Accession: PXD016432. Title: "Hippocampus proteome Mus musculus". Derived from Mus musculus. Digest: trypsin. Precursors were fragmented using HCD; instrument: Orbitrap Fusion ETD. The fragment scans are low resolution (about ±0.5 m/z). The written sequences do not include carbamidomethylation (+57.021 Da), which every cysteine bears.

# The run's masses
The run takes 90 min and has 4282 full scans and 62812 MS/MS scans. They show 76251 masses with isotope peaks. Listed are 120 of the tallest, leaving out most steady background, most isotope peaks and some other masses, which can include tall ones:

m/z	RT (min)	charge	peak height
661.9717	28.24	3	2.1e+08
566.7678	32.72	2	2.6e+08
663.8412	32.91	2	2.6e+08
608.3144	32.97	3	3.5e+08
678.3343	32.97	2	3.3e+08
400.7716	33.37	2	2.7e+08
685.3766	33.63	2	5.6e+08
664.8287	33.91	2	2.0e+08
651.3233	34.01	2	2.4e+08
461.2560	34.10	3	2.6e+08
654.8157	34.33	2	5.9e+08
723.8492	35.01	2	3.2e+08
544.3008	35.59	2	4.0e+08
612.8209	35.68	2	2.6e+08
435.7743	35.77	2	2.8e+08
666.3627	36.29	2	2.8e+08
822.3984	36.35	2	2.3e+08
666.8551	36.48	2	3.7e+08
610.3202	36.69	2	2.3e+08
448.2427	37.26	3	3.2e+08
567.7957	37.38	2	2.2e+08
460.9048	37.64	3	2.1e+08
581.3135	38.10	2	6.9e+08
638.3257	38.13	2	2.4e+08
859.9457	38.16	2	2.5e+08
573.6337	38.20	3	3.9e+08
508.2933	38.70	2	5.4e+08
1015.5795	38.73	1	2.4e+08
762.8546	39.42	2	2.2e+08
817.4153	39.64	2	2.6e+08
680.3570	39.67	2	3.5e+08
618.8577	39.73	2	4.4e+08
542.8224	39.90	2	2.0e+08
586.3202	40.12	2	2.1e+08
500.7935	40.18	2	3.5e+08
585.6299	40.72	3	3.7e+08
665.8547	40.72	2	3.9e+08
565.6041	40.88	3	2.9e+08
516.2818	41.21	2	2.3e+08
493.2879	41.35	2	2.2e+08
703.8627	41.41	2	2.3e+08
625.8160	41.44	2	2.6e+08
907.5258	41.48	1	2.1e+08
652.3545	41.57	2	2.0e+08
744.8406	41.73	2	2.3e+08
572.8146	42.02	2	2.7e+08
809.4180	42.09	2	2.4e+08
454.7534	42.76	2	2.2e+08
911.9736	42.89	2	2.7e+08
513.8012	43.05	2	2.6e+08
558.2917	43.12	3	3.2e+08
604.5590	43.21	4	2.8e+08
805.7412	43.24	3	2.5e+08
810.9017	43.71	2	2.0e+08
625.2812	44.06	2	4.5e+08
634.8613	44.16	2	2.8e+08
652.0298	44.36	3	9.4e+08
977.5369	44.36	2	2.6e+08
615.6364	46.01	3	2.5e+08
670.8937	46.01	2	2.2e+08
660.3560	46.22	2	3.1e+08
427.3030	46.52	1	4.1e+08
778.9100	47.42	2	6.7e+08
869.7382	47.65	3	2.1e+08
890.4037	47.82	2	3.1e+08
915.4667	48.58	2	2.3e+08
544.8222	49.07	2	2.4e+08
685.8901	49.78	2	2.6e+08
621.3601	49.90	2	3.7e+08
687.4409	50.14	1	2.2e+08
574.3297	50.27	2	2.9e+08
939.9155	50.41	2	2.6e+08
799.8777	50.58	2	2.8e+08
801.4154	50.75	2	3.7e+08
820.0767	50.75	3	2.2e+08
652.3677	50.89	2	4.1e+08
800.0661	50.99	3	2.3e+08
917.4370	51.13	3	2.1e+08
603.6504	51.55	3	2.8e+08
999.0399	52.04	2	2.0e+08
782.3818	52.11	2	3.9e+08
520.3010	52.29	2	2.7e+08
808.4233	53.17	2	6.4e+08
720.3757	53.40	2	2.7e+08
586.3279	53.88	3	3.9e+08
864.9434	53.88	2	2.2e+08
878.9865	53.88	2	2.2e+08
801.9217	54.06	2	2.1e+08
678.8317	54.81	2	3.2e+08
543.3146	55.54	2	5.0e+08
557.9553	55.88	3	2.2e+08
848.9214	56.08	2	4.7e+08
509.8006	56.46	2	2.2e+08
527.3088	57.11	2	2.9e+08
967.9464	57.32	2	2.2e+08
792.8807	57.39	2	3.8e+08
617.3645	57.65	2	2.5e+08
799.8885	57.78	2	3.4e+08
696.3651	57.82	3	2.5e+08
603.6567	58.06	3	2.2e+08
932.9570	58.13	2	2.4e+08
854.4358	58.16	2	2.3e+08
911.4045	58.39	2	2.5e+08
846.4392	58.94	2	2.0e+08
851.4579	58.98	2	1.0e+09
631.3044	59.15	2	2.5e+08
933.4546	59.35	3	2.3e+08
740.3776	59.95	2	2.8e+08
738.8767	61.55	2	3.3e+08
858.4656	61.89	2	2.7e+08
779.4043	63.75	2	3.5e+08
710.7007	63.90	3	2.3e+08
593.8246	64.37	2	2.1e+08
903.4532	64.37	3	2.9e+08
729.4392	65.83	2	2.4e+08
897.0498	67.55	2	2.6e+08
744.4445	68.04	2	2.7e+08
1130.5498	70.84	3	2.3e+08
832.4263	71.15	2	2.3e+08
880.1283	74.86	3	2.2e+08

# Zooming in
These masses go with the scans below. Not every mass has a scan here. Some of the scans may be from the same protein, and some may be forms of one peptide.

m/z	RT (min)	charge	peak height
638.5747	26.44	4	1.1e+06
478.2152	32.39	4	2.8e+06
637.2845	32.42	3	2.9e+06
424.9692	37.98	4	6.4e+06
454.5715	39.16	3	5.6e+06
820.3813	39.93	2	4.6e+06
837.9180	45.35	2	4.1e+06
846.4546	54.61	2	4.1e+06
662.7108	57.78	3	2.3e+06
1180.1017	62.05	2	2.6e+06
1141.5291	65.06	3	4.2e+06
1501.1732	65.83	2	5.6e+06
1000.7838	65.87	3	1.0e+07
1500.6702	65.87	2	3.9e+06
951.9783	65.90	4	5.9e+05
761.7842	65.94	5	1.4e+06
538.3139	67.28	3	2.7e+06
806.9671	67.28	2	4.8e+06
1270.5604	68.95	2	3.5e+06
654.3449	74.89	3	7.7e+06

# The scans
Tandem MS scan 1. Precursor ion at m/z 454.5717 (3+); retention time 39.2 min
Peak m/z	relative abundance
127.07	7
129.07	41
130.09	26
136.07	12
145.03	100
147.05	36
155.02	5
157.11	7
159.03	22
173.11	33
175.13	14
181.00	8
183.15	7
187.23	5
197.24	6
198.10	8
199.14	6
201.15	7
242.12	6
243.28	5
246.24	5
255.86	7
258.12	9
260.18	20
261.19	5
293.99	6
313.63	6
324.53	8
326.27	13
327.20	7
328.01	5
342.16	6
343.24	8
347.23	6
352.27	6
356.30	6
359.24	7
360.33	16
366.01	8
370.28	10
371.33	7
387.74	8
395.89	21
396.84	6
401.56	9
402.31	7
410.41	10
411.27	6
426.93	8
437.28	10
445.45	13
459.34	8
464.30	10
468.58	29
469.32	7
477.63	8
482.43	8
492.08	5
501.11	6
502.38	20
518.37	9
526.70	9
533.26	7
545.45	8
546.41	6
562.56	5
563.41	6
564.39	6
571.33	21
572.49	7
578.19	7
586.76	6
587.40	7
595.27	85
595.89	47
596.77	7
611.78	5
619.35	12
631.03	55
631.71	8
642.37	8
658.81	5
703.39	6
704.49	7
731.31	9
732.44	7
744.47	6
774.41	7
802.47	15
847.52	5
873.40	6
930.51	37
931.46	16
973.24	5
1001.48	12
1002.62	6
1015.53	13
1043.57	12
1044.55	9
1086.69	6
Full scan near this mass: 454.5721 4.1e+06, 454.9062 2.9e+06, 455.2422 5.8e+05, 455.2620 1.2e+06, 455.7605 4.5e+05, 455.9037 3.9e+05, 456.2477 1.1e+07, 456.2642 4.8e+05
Peak identities: none
Top candidate: no peptide assigned

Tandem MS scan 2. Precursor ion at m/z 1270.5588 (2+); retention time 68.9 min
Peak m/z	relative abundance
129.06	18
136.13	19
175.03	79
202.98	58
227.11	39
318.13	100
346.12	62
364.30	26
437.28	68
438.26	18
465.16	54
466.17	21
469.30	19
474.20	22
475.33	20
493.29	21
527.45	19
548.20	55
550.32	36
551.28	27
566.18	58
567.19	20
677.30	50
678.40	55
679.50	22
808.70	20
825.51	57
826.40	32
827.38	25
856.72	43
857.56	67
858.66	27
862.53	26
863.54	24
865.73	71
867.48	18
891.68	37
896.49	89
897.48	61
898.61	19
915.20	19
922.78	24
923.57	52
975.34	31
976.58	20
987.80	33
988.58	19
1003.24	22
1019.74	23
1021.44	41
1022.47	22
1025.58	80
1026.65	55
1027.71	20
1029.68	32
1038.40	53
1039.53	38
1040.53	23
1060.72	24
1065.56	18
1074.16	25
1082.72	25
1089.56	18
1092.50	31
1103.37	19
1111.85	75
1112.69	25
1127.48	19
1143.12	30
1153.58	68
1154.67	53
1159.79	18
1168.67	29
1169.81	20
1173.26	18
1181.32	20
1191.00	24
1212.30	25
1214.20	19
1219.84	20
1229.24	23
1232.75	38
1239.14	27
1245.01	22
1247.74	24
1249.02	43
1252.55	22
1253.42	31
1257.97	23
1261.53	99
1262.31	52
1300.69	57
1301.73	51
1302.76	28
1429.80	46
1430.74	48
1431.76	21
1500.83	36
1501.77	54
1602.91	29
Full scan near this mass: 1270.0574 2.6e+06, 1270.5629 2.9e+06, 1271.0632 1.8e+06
Peak identities:
m/z 175.03: y1
m/z 437.28: y3
m/z 466.17: b3
m/z 550.32: y4
m/z 567.19: b4
m/z 678.40: y5
m/z 679.50: y5+i
m/z 825.51: y6
m/z 826.40: y6+i
m/z 865.73: y14^2
m/z 896.49: y7
m/z 897.48: y7+i
m/z 987.80: y16^2
m/z 1025.58: y8
m/z 1026.65: y8+i
m/z 1111.85: y18^2
m/z 1153.58: y9
m/z 1154.67: y9+i
m/z 1261.53: parent-H2O^2
m/z 1300.69: y10
m/z 1301.73: y10+i
m/z 1429.80: y11
m/z 1430.74: y11+i
m/z 1500.83: y12
Top candidate: (carb)-CDFTEDQTAEFKEAFQLFDR - very low, 35%
From: Myosin light polypeptide 6 (Myl6, Q60605), if the peptide is right

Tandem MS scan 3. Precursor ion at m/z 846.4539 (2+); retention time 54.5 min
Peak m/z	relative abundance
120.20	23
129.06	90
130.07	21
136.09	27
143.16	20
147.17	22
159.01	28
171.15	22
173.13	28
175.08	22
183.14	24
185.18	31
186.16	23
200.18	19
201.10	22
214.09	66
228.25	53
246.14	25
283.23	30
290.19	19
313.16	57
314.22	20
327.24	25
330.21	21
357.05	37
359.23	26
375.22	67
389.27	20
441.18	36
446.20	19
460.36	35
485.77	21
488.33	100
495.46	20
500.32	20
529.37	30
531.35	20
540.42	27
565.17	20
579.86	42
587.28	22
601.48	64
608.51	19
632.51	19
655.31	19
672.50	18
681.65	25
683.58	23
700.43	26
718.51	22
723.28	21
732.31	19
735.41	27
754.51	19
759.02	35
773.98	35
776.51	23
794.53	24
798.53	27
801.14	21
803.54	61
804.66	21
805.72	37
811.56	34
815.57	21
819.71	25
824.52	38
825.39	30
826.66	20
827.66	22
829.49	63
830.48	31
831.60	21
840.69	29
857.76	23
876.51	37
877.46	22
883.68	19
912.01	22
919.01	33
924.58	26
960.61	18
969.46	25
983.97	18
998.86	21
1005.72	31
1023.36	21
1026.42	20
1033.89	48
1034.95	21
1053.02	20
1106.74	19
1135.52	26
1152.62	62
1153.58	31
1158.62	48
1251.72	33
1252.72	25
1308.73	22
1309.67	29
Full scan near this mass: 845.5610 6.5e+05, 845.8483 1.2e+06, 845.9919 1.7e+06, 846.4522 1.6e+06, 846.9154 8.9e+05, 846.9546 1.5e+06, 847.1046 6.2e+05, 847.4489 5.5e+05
Peak identities:
m/z 120.20: F immonium
m/z 129.06: y1-H2O
m/z 147.17: y1
m/z 214.09: b2
m/z 313.16: b3
m/z 441.18: b4
m/z 540.42: b5
m/z 700.43: y7-H2O
m/z 718.51: y7
m/z 876.51: y9
m/z 877.46: y9+i
m/z 1005.72: y10
m/z 1135.52: y11-NH3
m/z 1152.62: y11
m/z 1153.58: y11+i
m/z 1251.72: y12
m/z 1252.72: y12+i
Top candidate: (carb)-AVVQVFEGTSGIDAKK - fairly high, 90%
From: V-type proton ATPase subunit B, brain isoform (Atp6v1b2, P62814)

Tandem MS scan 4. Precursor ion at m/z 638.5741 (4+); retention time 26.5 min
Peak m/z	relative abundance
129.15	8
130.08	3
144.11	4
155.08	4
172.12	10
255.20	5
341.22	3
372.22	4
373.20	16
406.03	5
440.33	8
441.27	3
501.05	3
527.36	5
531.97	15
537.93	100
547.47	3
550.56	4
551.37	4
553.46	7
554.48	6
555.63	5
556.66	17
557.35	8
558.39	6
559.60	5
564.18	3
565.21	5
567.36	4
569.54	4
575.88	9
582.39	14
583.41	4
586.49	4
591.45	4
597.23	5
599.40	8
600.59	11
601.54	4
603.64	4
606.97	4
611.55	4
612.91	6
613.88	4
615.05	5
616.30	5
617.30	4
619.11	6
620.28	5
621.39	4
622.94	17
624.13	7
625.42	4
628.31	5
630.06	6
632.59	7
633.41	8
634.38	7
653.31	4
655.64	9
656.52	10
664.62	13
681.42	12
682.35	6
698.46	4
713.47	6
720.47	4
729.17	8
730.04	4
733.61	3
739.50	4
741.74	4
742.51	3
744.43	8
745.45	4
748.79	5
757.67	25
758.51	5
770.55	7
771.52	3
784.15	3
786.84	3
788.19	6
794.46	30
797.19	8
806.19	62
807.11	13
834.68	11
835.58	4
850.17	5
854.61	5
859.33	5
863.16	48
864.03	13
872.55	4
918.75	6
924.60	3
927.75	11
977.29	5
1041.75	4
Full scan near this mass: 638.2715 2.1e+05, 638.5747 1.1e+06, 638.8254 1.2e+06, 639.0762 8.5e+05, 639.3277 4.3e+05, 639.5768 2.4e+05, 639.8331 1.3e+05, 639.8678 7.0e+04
Peak identities:
m/z 129.15: y1-H2O
m/z 144.11: a1
m/z 172.12: b1
m/z 373.20: y3
m/z 537.93: y15^3
m/z 556.66: y16^3
m/z 575.88: y17^3
m/z 582.39: b5-NH3
m/z 583.41: b5-NH3+i
m/z 599.40: b5
m/z 600.59: y11^2
m/z 664.62: y12^2
m/z 681.42: b6-NH3
m/z 682.35: b6-NH3+i
m/z 698.46: b6
m/z 729.17: y13^2
m/z 744.43: y7
m/z 745.45: y7+i
m/z 757.67: y14^2
m/z 794.46: y23^3
m/z 806.19: y15^2
m/z 834.68: y16^2
m/z 863.16: y17^2
m/z 872.55: y8
m/z 927.75: y18^2
Top candidate: (carb)-QGKLEVEGGPGEQAQQKGEGKPEK - medium, 80%
From: Transcription elongation factor A protein-like 5 (Tceal5, Q8CCT4), if the peptide is right

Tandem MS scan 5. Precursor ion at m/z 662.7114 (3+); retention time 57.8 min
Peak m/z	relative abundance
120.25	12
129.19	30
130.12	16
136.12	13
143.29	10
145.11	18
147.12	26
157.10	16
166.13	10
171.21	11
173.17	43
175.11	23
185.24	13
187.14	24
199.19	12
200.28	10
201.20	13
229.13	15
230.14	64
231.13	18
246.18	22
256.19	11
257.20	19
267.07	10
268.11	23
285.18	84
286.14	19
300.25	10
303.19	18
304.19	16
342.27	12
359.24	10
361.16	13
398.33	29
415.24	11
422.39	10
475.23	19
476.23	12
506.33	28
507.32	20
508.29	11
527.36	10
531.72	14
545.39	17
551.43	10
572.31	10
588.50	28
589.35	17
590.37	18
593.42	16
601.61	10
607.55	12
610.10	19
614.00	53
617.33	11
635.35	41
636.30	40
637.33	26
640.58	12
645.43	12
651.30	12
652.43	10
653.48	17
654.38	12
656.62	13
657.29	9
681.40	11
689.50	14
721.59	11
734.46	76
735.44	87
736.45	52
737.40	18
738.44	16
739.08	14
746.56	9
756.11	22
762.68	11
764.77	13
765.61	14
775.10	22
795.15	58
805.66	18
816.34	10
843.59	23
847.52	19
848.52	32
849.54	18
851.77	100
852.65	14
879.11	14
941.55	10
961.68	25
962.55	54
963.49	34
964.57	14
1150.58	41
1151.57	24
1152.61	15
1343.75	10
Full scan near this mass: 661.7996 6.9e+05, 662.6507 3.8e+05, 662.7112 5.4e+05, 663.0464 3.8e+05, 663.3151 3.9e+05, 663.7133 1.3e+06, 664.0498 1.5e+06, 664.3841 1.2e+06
Peak identities:
m/z 129.19: y1-H2O
m/z 143.29: b2^2
m/z 147.12: y1
m/z 246.18: y2
m/z 256.19: b4^2
m/z 257.20: a2
m/z 267.07: b2-H2O
m/z 285.18: b2
m/z 342.27: y3-NH3
m/z 359.24: y3
m/z 398.33: b3 or b7^2
m/z 527.36: y5-H2O
m/z 545.39: y5
m/z 607.55: b10^2
m/z 614.00: y16^3 or b16^3
m/z 653.48: y11^2 or a6
m/z 681.40: b6
m/z 721.59: b12^2
m/z 795.15: y14^2
m/z 851.77: y15^2
Top candidate: FHLLVANRDFIDSVLVK - high, 99%
From: TOM1-like protein 2 (Tom1l2, Q5SRX1)

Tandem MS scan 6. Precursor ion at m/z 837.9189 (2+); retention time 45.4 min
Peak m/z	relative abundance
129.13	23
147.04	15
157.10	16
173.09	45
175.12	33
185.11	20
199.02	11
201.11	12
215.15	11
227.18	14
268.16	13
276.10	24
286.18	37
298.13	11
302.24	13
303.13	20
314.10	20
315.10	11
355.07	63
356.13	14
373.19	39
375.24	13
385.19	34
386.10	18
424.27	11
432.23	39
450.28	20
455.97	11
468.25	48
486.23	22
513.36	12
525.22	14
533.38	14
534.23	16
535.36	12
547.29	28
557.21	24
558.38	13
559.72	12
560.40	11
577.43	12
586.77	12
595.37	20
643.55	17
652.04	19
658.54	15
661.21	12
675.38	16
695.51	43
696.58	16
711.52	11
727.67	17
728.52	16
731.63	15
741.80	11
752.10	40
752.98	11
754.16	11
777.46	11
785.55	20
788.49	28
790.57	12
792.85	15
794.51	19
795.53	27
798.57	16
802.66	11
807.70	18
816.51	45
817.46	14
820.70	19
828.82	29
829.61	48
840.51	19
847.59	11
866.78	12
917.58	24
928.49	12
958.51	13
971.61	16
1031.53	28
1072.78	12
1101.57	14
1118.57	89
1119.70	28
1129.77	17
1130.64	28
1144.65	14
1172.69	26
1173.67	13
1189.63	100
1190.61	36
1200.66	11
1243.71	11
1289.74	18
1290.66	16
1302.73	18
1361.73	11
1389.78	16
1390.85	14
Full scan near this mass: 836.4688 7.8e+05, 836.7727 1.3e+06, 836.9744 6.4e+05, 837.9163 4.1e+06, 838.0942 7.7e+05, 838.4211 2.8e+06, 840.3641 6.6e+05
Peak identities:
m/z 157.10: y1-H2O
m/z 173.09: b1
m/z 175.12: y1
m/z 268.16: b2-H2O
m/z 286.18: b2
m/z 303.13: y3
m/z 373.19: b3
m/z 432.23: y4
m/z 468.25: b4-H2O
m/z 486.23: b4
m/z 547.29: y5
m/z 557.21: b5
m/z 595.37: y11^2
m/z 652.04: y12^2
m/z 675.38: y6
m/z 695.51: y13^2
m/z 752.10: y14^2
m/z 788.49: y7
m/z 917.58: y8
m/z 1031.53: y9
m/z 1101.57: y10-NH3
m/z 1118.57: y10
m/z 1119.70: y10+i
m/z 1189.63: y11
m/z 1190.61: y11+i
m/z 1243.71: b11
m/z 1302.73: y12
m/z 1389.78: y13
m/z 1390.85: y13+i
Top candidate: (carb)-ELSLASNELKDEGAR - fairly high, 90%
From: Ribonuclease inhibitor (Rnh1, Q91VI7)

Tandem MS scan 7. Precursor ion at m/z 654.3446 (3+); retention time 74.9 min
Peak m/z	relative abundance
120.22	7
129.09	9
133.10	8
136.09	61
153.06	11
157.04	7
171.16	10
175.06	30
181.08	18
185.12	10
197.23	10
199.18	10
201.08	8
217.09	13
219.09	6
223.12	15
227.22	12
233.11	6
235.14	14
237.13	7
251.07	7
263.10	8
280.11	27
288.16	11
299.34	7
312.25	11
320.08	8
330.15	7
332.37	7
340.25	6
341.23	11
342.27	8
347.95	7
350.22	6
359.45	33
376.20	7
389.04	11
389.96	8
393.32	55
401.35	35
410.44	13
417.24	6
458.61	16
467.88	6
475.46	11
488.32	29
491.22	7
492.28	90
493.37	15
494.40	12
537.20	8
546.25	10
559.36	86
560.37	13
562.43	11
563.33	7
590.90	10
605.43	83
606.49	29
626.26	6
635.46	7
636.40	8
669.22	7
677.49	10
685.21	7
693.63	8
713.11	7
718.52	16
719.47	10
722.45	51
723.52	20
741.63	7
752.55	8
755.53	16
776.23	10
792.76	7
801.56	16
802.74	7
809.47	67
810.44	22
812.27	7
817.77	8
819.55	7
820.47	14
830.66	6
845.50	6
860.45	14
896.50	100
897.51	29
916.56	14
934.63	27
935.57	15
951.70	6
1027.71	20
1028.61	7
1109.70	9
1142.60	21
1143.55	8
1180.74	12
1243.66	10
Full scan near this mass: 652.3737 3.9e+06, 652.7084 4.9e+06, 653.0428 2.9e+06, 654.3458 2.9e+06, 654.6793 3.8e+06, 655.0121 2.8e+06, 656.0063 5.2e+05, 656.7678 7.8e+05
Peak identities:
m/z 136.09: Y immonium
m/z 153.06: a1
m/z 175.06: y1
m/z 181.08: b1
m/z 197.23: b3^2
m/z 280.11: b2
m/z 288.16: y2
m/z 359.45: y3
m/z 393.32: b3
m/z 410.44: b7^2
m/z 467.88: b8^2
m/z 488.32: y4
m/z 492.28: b4
m/z 493.37: b4+i
m/z 559.36: y5
m/z 560.37: y5+i
m/z 605.43: b5
m/z 606.49: b5+i
m/z 718.52: b6
m/z 719.47: b6+i
m/z 722.45: y6
m/z 723.52: y6+i
m/z 801.56: b7-H2O
m/z 802.74: b7-H2O+i
m/z 809.47: y7
m/z 810.44: y7+i
m/z 819.55: b7
m/z 896.50: y8
m/z 897.51: y8+i
m/z 916.56: b8-H2O
m/z 934.63: b8
m/z 935.57: b8+i
m/z 1142.60: y10
m/z 1143.55: y10+i
m/z 1243.66: y11
Top candidate: (carb)-HVLVILTDMSSYAEALR - fairly high, 85%
From: V-type proton ATPase subunit B, brain isoform (Atp6v1b2, P62814) (or a close relative)

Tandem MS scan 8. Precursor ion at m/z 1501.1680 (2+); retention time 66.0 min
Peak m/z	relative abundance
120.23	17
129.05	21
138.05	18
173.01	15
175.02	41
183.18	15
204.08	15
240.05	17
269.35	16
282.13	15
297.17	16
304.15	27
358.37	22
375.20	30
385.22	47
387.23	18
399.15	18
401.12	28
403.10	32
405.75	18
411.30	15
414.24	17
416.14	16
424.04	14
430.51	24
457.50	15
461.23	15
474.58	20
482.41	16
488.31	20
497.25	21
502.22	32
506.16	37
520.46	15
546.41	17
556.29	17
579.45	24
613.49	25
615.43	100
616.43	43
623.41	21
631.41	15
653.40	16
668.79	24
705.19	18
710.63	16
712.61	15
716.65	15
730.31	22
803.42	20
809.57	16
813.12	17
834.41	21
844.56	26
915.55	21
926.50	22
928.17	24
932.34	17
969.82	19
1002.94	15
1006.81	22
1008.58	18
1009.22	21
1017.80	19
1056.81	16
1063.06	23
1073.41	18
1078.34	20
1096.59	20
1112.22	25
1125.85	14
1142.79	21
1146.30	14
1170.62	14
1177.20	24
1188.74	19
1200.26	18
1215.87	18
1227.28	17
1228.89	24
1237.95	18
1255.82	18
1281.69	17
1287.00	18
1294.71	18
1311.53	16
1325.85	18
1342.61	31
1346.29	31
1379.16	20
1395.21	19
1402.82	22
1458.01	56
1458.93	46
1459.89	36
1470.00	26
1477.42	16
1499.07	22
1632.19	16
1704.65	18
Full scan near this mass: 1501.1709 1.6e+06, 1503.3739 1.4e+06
Peak identities:
m/z 120.23: F immonium
m/z 175.02: y1 or a2
m/z 304.15: y2
m/z 461.23: b4-H2O
m/z 615.43: y5
m/z 616.43: y5+i
m/z 705.19: b6-H2O
m/z 730.31: y6
m/z 844.56: y7
m/z 915.55: y8
m/z 1142.79: y10
m/z 1227.28: b11
m/z 1255.82: y11
m/z 1402.82: y12
m/z 1458.01: y25^2
Top candidate: SDFEEN(deam)GSMDNVCLFLNLANDPTIER - low, 45%; alternatively SDFEENGSMDN(deam)VCLFLNLANDPTIER - very low, 30%
Positional isomers that this scan does not fully resolve.
From: V-type proton ATPase subunit B, brain isoform (Atp6v1b2, P62814), if the peptide is right

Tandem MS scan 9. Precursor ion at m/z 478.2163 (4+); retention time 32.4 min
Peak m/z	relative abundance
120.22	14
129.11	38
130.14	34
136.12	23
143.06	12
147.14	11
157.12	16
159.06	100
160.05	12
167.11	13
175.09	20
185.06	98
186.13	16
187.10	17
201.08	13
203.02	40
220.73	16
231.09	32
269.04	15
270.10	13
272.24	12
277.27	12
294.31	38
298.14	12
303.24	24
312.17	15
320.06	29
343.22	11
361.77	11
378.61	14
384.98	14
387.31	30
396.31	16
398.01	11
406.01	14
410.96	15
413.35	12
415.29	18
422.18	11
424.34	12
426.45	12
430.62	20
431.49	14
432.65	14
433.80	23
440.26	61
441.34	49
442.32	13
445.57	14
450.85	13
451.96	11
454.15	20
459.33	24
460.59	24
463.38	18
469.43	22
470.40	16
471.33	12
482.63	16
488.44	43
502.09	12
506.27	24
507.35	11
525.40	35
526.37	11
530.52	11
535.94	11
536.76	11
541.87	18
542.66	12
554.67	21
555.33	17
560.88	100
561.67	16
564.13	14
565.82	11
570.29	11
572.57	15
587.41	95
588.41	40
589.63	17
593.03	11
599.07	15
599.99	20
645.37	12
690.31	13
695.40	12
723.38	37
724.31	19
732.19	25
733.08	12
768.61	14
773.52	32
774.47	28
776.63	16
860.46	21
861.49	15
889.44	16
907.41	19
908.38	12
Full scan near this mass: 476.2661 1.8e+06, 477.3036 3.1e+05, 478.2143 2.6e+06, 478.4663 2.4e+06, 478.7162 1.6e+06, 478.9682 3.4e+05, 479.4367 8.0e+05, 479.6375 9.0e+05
Peak identities:
m/z 129.11: y1-H2O
m/z 136.12: Y immonium
m/z 147.14: y1
m/z 159.06: W immonium
m/z 203.02: a2
m/z 231.09: b2
m/z 294.31: y4^2
m/z 303.24: y2
m/z 440.26: y3
m/z 488.44: y11^3
m/z 570.29: y4-NH3
m/z 572.57: y9^2
m/z 587.41: y4
m/z 588.41: y4+i
m/z 732.19: y11^2
m/z 773.52: y5
m/z 860.46: y6
Top candidate: DDGCYRGEPSWFHRK - high, 99%
From: Transgelin-3 (Tagln3, Q9R1Q8)

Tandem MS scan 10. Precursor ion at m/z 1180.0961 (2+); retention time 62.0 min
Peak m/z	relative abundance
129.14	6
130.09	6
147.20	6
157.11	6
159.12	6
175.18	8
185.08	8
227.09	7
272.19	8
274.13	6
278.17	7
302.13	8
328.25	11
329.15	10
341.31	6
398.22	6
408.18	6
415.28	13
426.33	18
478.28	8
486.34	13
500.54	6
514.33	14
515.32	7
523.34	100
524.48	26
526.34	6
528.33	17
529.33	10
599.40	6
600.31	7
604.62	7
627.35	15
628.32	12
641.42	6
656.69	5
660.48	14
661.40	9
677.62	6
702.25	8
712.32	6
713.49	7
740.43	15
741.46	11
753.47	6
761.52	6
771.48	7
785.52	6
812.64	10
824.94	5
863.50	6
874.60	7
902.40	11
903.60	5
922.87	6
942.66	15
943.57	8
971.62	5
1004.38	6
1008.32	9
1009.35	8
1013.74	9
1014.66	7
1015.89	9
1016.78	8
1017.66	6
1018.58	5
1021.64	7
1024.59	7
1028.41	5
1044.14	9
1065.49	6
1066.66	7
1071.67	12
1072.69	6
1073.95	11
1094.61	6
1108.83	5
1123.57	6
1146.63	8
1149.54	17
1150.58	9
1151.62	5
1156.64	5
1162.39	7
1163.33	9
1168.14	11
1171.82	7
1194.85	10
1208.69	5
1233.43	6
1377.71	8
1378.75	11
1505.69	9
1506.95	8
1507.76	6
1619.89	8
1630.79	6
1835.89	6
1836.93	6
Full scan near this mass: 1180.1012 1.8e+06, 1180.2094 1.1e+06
Peak identities:
m/z 157.11: y1-H2O
m/z 159.12: W immonium
m/z 175.18: y1
m/z 328.25: b3
m/z 408.18: y4-H2O
m/z 426.33: y4
m/z 486.34: a4
m/z 514.33: b4
m/z 515.32: b4+i
m/z 523.34: y5
m/z 524.48: y5+i
m/z 599.40: a5
m/z 627.35: b5
m/z 660.48: y6
m/z 740.43: b6
m/z 771.48: y7-H2O
m/z 902.40: y8
m/z 903.60: y8+i
m/z 1073.95: y18^2
m/z 1123.57: y19^2
m/z 1146.63: y10
m/z 1377.71: y12
m/z 1619.89: y14
m/z 1836.93: b15
Top candidate: LVDWIILQ(deam)CAEDIEHPPPGR - low, 50%; alternatively LVDWIILQCAEDIEHPPPGR via the M+1 peak - low, 45%
The extra dalton could be deamidation or an isotope peak.
From: Transgelin-3 (Tagln3, Q9R1Q8)

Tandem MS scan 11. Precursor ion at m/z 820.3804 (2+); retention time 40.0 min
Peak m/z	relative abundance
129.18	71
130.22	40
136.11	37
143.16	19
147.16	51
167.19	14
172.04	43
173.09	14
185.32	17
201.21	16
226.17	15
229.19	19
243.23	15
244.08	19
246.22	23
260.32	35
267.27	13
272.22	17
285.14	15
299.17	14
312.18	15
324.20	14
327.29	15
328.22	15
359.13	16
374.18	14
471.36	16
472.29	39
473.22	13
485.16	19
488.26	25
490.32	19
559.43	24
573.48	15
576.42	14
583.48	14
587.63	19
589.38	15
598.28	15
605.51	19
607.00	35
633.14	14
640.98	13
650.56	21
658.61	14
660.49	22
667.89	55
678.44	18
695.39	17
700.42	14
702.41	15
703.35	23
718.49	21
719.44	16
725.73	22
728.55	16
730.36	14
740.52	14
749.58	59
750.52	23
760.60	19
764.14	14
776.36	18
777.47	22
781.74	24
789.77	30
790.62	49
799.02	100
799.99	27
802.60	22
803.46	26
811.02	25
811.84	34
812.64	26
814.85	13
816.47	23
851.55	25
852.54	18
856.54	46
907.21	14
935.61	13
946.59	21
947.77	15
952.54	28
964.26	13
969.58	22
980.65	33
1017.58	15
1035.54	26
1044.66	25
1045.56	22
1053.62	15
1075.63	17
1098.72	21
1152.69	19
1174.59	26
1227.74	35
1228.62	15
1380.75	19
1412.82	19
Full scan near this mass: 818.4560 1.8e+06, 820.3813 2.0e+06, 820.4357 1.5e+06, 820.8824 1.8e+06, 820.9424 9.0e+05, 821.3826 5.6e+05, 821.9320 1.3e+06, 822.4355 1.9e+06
Peak identities:
m/z 129.18: y1-H2O
m/z 136.11: Y immonium
m/z 143.16: b1
m/z 147.16: y1
m/z 260.32: y2
m/z 374.18: y3
m/z 471.36: y4-NH3
m/z 488.26: y4
m/z 559.43: y9^2
m/z 587.63: y5
m/z 660.49: b5
m/z 667.89: y11^2
m/z 749.58: y12^2
m/z 811.84: parent-H2O^2
m/z 851.55: y7
m/z 952.54: b7
m/z 980.65: y8
m/z 1035.54: b8-H2O
m/z 1053.62: b8
m/z 1152.69: b9
m/z 1174.59: y10
m/z 1380.75: b11
Top candidate: (carb)-VYCGHEYTVNNLK - fairly high, 85%
From: Hydroxyacylglutathione hydrolase, mitochondrial (Hagh, Q99KB8)

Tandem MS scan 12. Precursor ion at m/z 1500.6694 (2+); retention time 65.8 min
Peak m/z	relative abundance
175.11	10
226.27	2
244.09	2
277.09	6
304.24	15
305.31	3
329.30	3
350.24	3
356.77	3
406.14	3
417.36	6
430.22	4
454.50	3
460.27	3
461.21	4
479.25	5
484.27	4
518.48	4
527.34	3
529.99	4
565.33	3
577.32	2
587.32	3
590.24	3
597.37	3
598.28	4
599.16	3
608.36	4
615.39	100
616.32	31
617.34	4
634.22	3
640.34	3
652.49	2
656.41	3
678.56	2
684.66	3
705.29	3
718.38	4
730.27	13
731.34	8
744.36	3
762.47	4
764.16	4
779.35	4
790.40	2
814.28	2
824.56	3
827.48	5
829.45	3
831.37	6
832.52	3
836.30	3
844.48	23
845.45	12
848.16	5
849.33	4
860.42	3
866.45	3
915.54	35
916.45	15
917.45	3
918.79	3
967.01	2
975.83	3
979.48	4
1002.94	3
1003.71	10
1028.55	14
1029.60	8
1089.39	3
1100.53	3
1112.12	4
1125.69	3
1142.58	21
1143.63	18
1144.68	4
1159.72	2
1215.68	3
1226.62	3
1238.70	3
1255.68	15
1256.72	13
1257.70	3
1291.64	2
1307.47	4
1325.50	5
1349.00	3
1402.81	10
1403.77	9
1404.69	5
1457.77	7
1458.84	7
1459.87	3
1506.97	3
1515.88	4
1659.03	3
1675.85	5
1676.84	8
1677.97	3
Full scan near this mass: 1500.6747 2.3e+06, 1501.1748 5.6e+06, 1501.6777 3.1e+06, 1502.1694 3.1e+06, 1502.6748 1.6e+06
Peak identities:
m/z 175.11: a2 or y1
m/z 304.24: y2
m/z 350.24: b3
m/z 417.36: y3
m/z 461.21: b4-H2O
m/z 479.25: b4
m/z 518.48: y4
m/z 590.24: b5-H2O
m/z 597.37: y5-H2O
m/z 598.28: y5-NH3
m/z 608.36: b5
m/z 615.39: y5
m/z 616.32: y5+i
m/z 705.29: b6-NH3
m/z 730.27: y6
m/z 731.34: y6+i
m/z 779.35: b7
m/z 827.48: y7-NH3
m/z 844.48: y7
m/z 845.45: y7+i
m/z 866.45: b8
m/z 915.54: y8
m/z 916.45: y8+i
m/z 979.48: b9-H2O
m/z 1028.55: y9
m/z 1029.60: y9+i
m/z 1125.69: y10-NH3
m/z 1142.58: y10
m/z 1143.63: y10+i
m/z 1238.70: y11-NH3
m/z 1255.68: y11
m/z 1256.72: y11+i
m/z 1307.47: b12-H2O
m/z 1325.50: b12
m/z 1402.81: y12
m/z 1403.77: y12+i
m/z 1515.88: y13
m/z 1675.85: y14
Top candidate: SDFEENGSMDNVCLFLNLANDPTIER - high, 99%
From: V-type proton ATPase subunit B, brain isoform (Atp6v1b2, P62814)

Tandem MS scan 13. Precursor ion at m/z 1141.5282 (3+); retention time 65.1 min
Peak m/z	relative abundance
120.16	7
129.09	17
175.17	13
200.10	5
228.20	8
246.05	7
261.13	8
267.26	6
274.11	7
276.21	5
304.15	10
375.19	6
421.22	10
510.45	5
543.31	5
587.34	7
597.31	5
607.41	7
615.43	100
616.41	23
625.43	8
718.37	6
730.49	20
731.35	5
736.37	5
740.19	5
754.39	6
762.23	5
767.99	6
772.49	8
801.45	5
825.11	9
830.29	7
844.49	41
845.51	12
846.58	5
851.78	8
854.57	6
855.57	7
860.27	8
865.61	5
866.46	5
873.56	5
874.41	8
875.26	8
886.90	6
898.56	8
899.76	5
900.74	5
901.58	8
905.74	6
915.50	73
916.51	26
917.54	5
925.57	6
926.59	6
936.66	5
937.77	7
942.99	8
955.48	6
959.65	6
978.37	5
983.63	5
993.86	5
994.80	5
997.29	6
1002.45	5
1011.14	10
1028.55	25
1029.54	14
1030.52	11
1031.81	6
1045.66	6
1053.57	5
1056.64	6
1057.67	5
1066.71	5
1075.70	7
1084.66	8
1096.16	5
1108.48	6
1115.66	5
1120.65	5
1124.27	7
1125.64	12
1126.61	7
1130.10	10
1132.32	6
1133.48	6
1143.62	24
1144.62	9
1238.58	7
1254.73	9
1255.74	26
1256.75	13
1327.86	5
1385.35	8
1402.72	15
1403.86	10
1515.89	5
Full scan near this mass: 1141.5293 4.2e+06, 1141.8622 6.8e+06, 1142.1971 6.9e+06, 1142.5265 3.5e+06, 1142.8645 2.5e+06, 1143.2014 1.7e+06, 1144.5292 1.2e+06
Relative to scan 12, this peptide measures about 422.24 Da heavier. The peaks in common include scan 12's y5, y6, y7, y8, y9, y11, y12 and y13. Moved by the same mass: scan 12's b3 to 772.49 (b6 here), b4 to 901.58 (b7 here).
Peak identities:
m/z 175.17: y1
m/z 267.26: a2
m/z 304.15: y2
m/z 510.45: b4
m/z 607.41: b5-H2O
m/z 615.43: y5
m/z 616.41: y5+i
m/z 625.43: b5
m/z 730.49: y6
m/z 731.35: y6+i
m/z 754.39: b6-H2O
m/z 772.49: b6
m/z 825.11: b14^2
m/z 844.49: y7
m/z 845.51: y7+i
m/z 874.41: b15^2
m/z 898.56: y8-NH3
m/z 899.76: y8-NH3+i
m/z 901.58: b7
m/z 915.50: y8
m/z 916.51: y8+i
m/z 1011.14: b17^2
m/z 1028.55: y9
m/z 1029.54: y9+i
m/z 1084.66: b18^2
m/z 1125.64: y10-NH3
m/z 1254.73: b21^2
m/z 1255.74: y11
m/z 1256.75: y11+i
m/z 1402.72: y12
m/z 1403.86: y12+i
m/z 1515.89: y13
Top candidate: FFKSDFEENGSMDNVCLFLNLANDPTIER - high, 99%
From: V-type proton ATPase subunit B, brain isoform (Atp6v1b2, P62814)

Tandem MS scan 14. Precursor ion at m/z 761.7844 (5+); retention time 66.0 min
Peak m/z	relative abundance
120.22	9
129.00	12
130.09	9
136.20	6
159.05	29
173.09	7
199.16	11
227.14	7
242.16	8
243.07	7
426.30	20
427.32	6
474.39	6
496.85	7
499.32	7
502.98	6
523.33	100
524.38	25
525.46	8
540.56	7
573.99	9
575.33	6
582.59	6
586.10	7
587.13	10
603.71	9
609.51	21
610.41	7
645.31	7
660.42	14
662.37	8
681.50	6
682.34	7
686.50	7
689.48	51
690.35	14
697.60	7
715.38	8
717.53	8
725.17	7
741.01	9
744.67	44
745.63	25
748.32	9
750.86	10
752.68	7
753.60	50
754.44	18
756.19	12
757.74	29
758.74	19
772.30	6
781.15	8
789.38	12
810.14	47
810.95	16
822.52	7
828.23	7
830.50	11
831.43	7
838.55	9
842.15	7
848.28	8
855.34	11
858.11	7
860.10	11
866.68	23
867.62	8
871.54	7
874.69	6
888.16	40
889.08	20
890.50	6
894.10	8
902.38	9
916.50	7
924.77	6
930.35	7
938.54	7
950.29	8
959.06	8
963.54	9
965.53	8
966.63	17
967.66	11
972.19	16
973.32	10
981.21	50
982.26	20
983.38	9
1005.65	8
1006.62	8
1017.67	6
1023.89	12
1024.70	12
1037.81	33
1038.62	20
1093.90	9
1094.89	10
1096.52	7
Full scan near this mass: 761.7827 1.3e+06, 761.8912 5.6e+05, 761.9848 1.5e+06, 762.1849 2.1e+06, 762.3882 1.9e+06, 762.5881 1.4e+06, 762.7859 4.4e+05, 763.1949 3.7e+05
Peak identities:
m/z 136.20: Y immonium
m/z 159.05: W immonium
m/z 426.30: y4
m/z 427.32: y4+i
m/z 499.32: b4
m/z 523.33: y5
m/z 524.38: y5+i
m/z 573.99: y10^2
m/z 609.51: y11^2
m/z 645.31: b5-NH3
m/z 660.42: y6
m/z 662.37: b5
m/z 689.48: y12^2
m/z 753.60: y13^2
m/z 789.38: y7
m/z 810.14: y14^2 or b20^3
m/z 830.50: b14^2 or b7-H2O
m/z 866.68: y15^2
m/z 888.16: b15^2
m/z 902.38: y8
m/z 963.54: b8
m/z 972.19: b16-H2O^2
m/z 981.21: b16^2
m/z 1017.67: y9
m/z 1037.81: b17^2
Top candidate: IEQKYDADLENKLVDWIILQCAEDIEHPPPGR - high, 99%
From: Transgelin-3 (Tagln3, Q9R1Q8)

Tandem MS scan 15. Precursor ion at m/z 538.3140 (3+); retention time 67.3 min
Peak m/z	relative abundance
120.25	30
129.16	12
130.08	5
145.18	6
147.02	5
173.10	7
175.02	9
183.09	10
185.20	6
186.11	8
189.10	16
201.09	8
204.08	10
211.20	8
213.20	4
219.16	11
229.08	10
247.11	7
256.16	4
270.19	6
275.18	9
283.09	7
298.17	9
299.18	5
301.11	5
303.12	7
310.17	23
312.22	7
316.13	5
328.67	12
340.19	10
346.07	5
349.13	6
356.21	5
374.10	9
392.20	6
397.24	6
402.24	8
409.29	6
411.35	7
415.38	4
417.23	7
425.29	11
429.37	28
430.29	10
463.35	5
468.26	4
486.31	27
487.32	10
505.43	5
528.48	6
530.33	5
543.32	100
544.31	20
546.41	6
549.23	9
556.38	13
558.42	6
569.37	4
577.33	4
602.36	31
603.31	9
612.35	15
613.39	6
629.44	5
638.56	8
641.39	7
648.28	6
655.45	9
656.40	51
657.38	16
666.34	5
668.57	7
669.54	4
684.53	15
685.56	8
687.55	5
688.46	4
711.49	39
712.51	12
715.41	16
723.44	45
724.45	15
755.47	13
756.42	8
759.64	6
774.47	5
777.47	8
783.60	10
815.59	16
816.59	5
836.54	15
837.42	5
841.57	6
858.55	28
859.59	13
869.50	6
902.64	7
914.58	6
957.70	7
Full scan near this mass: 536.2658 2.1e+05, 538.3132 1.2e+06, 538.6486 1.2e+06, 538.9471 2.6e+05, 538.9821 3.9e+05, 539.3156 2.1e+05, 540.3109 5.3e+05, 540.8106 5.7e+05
Peak identities:
m/z 120.25: F immonium
m/z 129.16: y1-H2O
m/z 175.02: b1
m/z 204.08: y2
m/z 275.18: y3
m/z 303.12: b2
m/z 328.67: y8^2
m/z 429.37: y5
m/z 430.29: y5+i
m/z 468.26: y6-H2O
m/z 486.31: y6
m/z 487.32: y6+i
m/z 543.32: y7
m/z 544.31: y7+i
m/z 612.35: b5
m/z 613.39: b5+i
m/z 641.39: b12^2
m/z 656.40: y8
m/z 657.38: y8+i
m/z 711.49: b6
m/z 712.51: b6+i
m/z 755.47: y9
m/z 756.42: y9+i
m/z 858.55: b7
m/z 859.59: b7+i
m/z 902.64: y10
m/z 957.70: b8
Top candidate: (carb)-MKPLVVFVLGGPGAGK - fairly high, 85%
From: UMP-CMP kinase (Cmpk1, Q9DBP5)

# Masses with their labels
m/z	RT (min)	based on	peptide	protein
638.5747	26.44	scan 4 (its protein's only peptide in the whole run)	(carb)-QGKLEVEGGPGEQAQQKGEGKPEK (uncertain)	Tceal5, if the peptide is right (rests on one peptide)
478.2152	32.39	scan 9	DDGCYRGEPSWFHRK	Tagln3
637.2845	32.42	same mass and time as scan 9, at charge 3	DDGCYRGEPSWFHRK	Tagln3
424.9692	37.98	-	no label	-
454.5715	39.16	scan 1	no label	-
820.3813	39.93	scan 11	(carb)-VYCGHEYTVNNLK	Hagh
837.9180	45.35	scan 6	(carb)-ELSLASNELKDEGAR	Rnh1
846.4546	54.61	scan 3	(carb)-AVVQVFEGTSGIDAKK	Atp6v1b2
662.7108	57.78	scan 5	FHLLVANRDFIDSVLVK	Tom1l2
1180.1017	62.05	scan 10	LVDWIILQ(deam)CAEDIEHPPPGR (uncertain)	Tagln3
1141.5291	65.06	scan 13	FFKSDFEENGSMDNVCLFLNLANDPTIER	Atp6v1b2
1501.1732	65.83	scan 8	SDFEEN(deam)GSMDNVCLFLNLANDPTIER (only a guess)	Atp6v1b2, if the peptide is right
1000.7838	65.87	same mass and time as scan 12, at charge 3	SDFEENGSMDNVCLFLNLANDPTIER	Atp6v1b2
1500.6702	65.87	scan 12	SDFEENGSMDNVCLFLNLANDPTIER	Atp6v1b2
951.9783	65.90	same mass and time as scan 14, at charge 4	IEQKYDADLENKLVDWIILQCAEDIEHPPPGR	Tagln3
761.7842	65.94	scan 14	IEQKYDADLENKLVDWIILQCAEDIEHPPPGR	Tagln3
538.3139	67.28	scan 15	(carb)-MKPLVVFVLGGPGAGK	Cmpk1
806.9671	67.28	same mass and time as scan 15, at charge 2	(carb)-MKPLVVFVLGGPGAGK	Cmpk1
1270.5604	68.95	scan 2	(carb)-CDFTEDQTAEFKEAFQLFDR (only a guess)	Myl6, if the peptide is right
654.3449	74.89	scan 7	(carb)-HVLVILTDMSSYAEALR	Atp6v1b2 (or a close relative)

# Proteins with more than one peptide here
- Scans 3, 7, 12 and 13: 4 peptides of V-type proton ATPase subunit B, brain isoform (Atp6v1b2, P62814). These scans cover residues 94-109, 243-271 and 292-308 of its 511 residues. 1 of the peptides could also come from a close relative. Scan 8 may belong here too.
- Scans 9, 10 and 14: 3 peptides of Transgelin-3 (Tagln3, Q9R1Q8). These scans cover residues 18-49 and 140-154 of its 199 residues.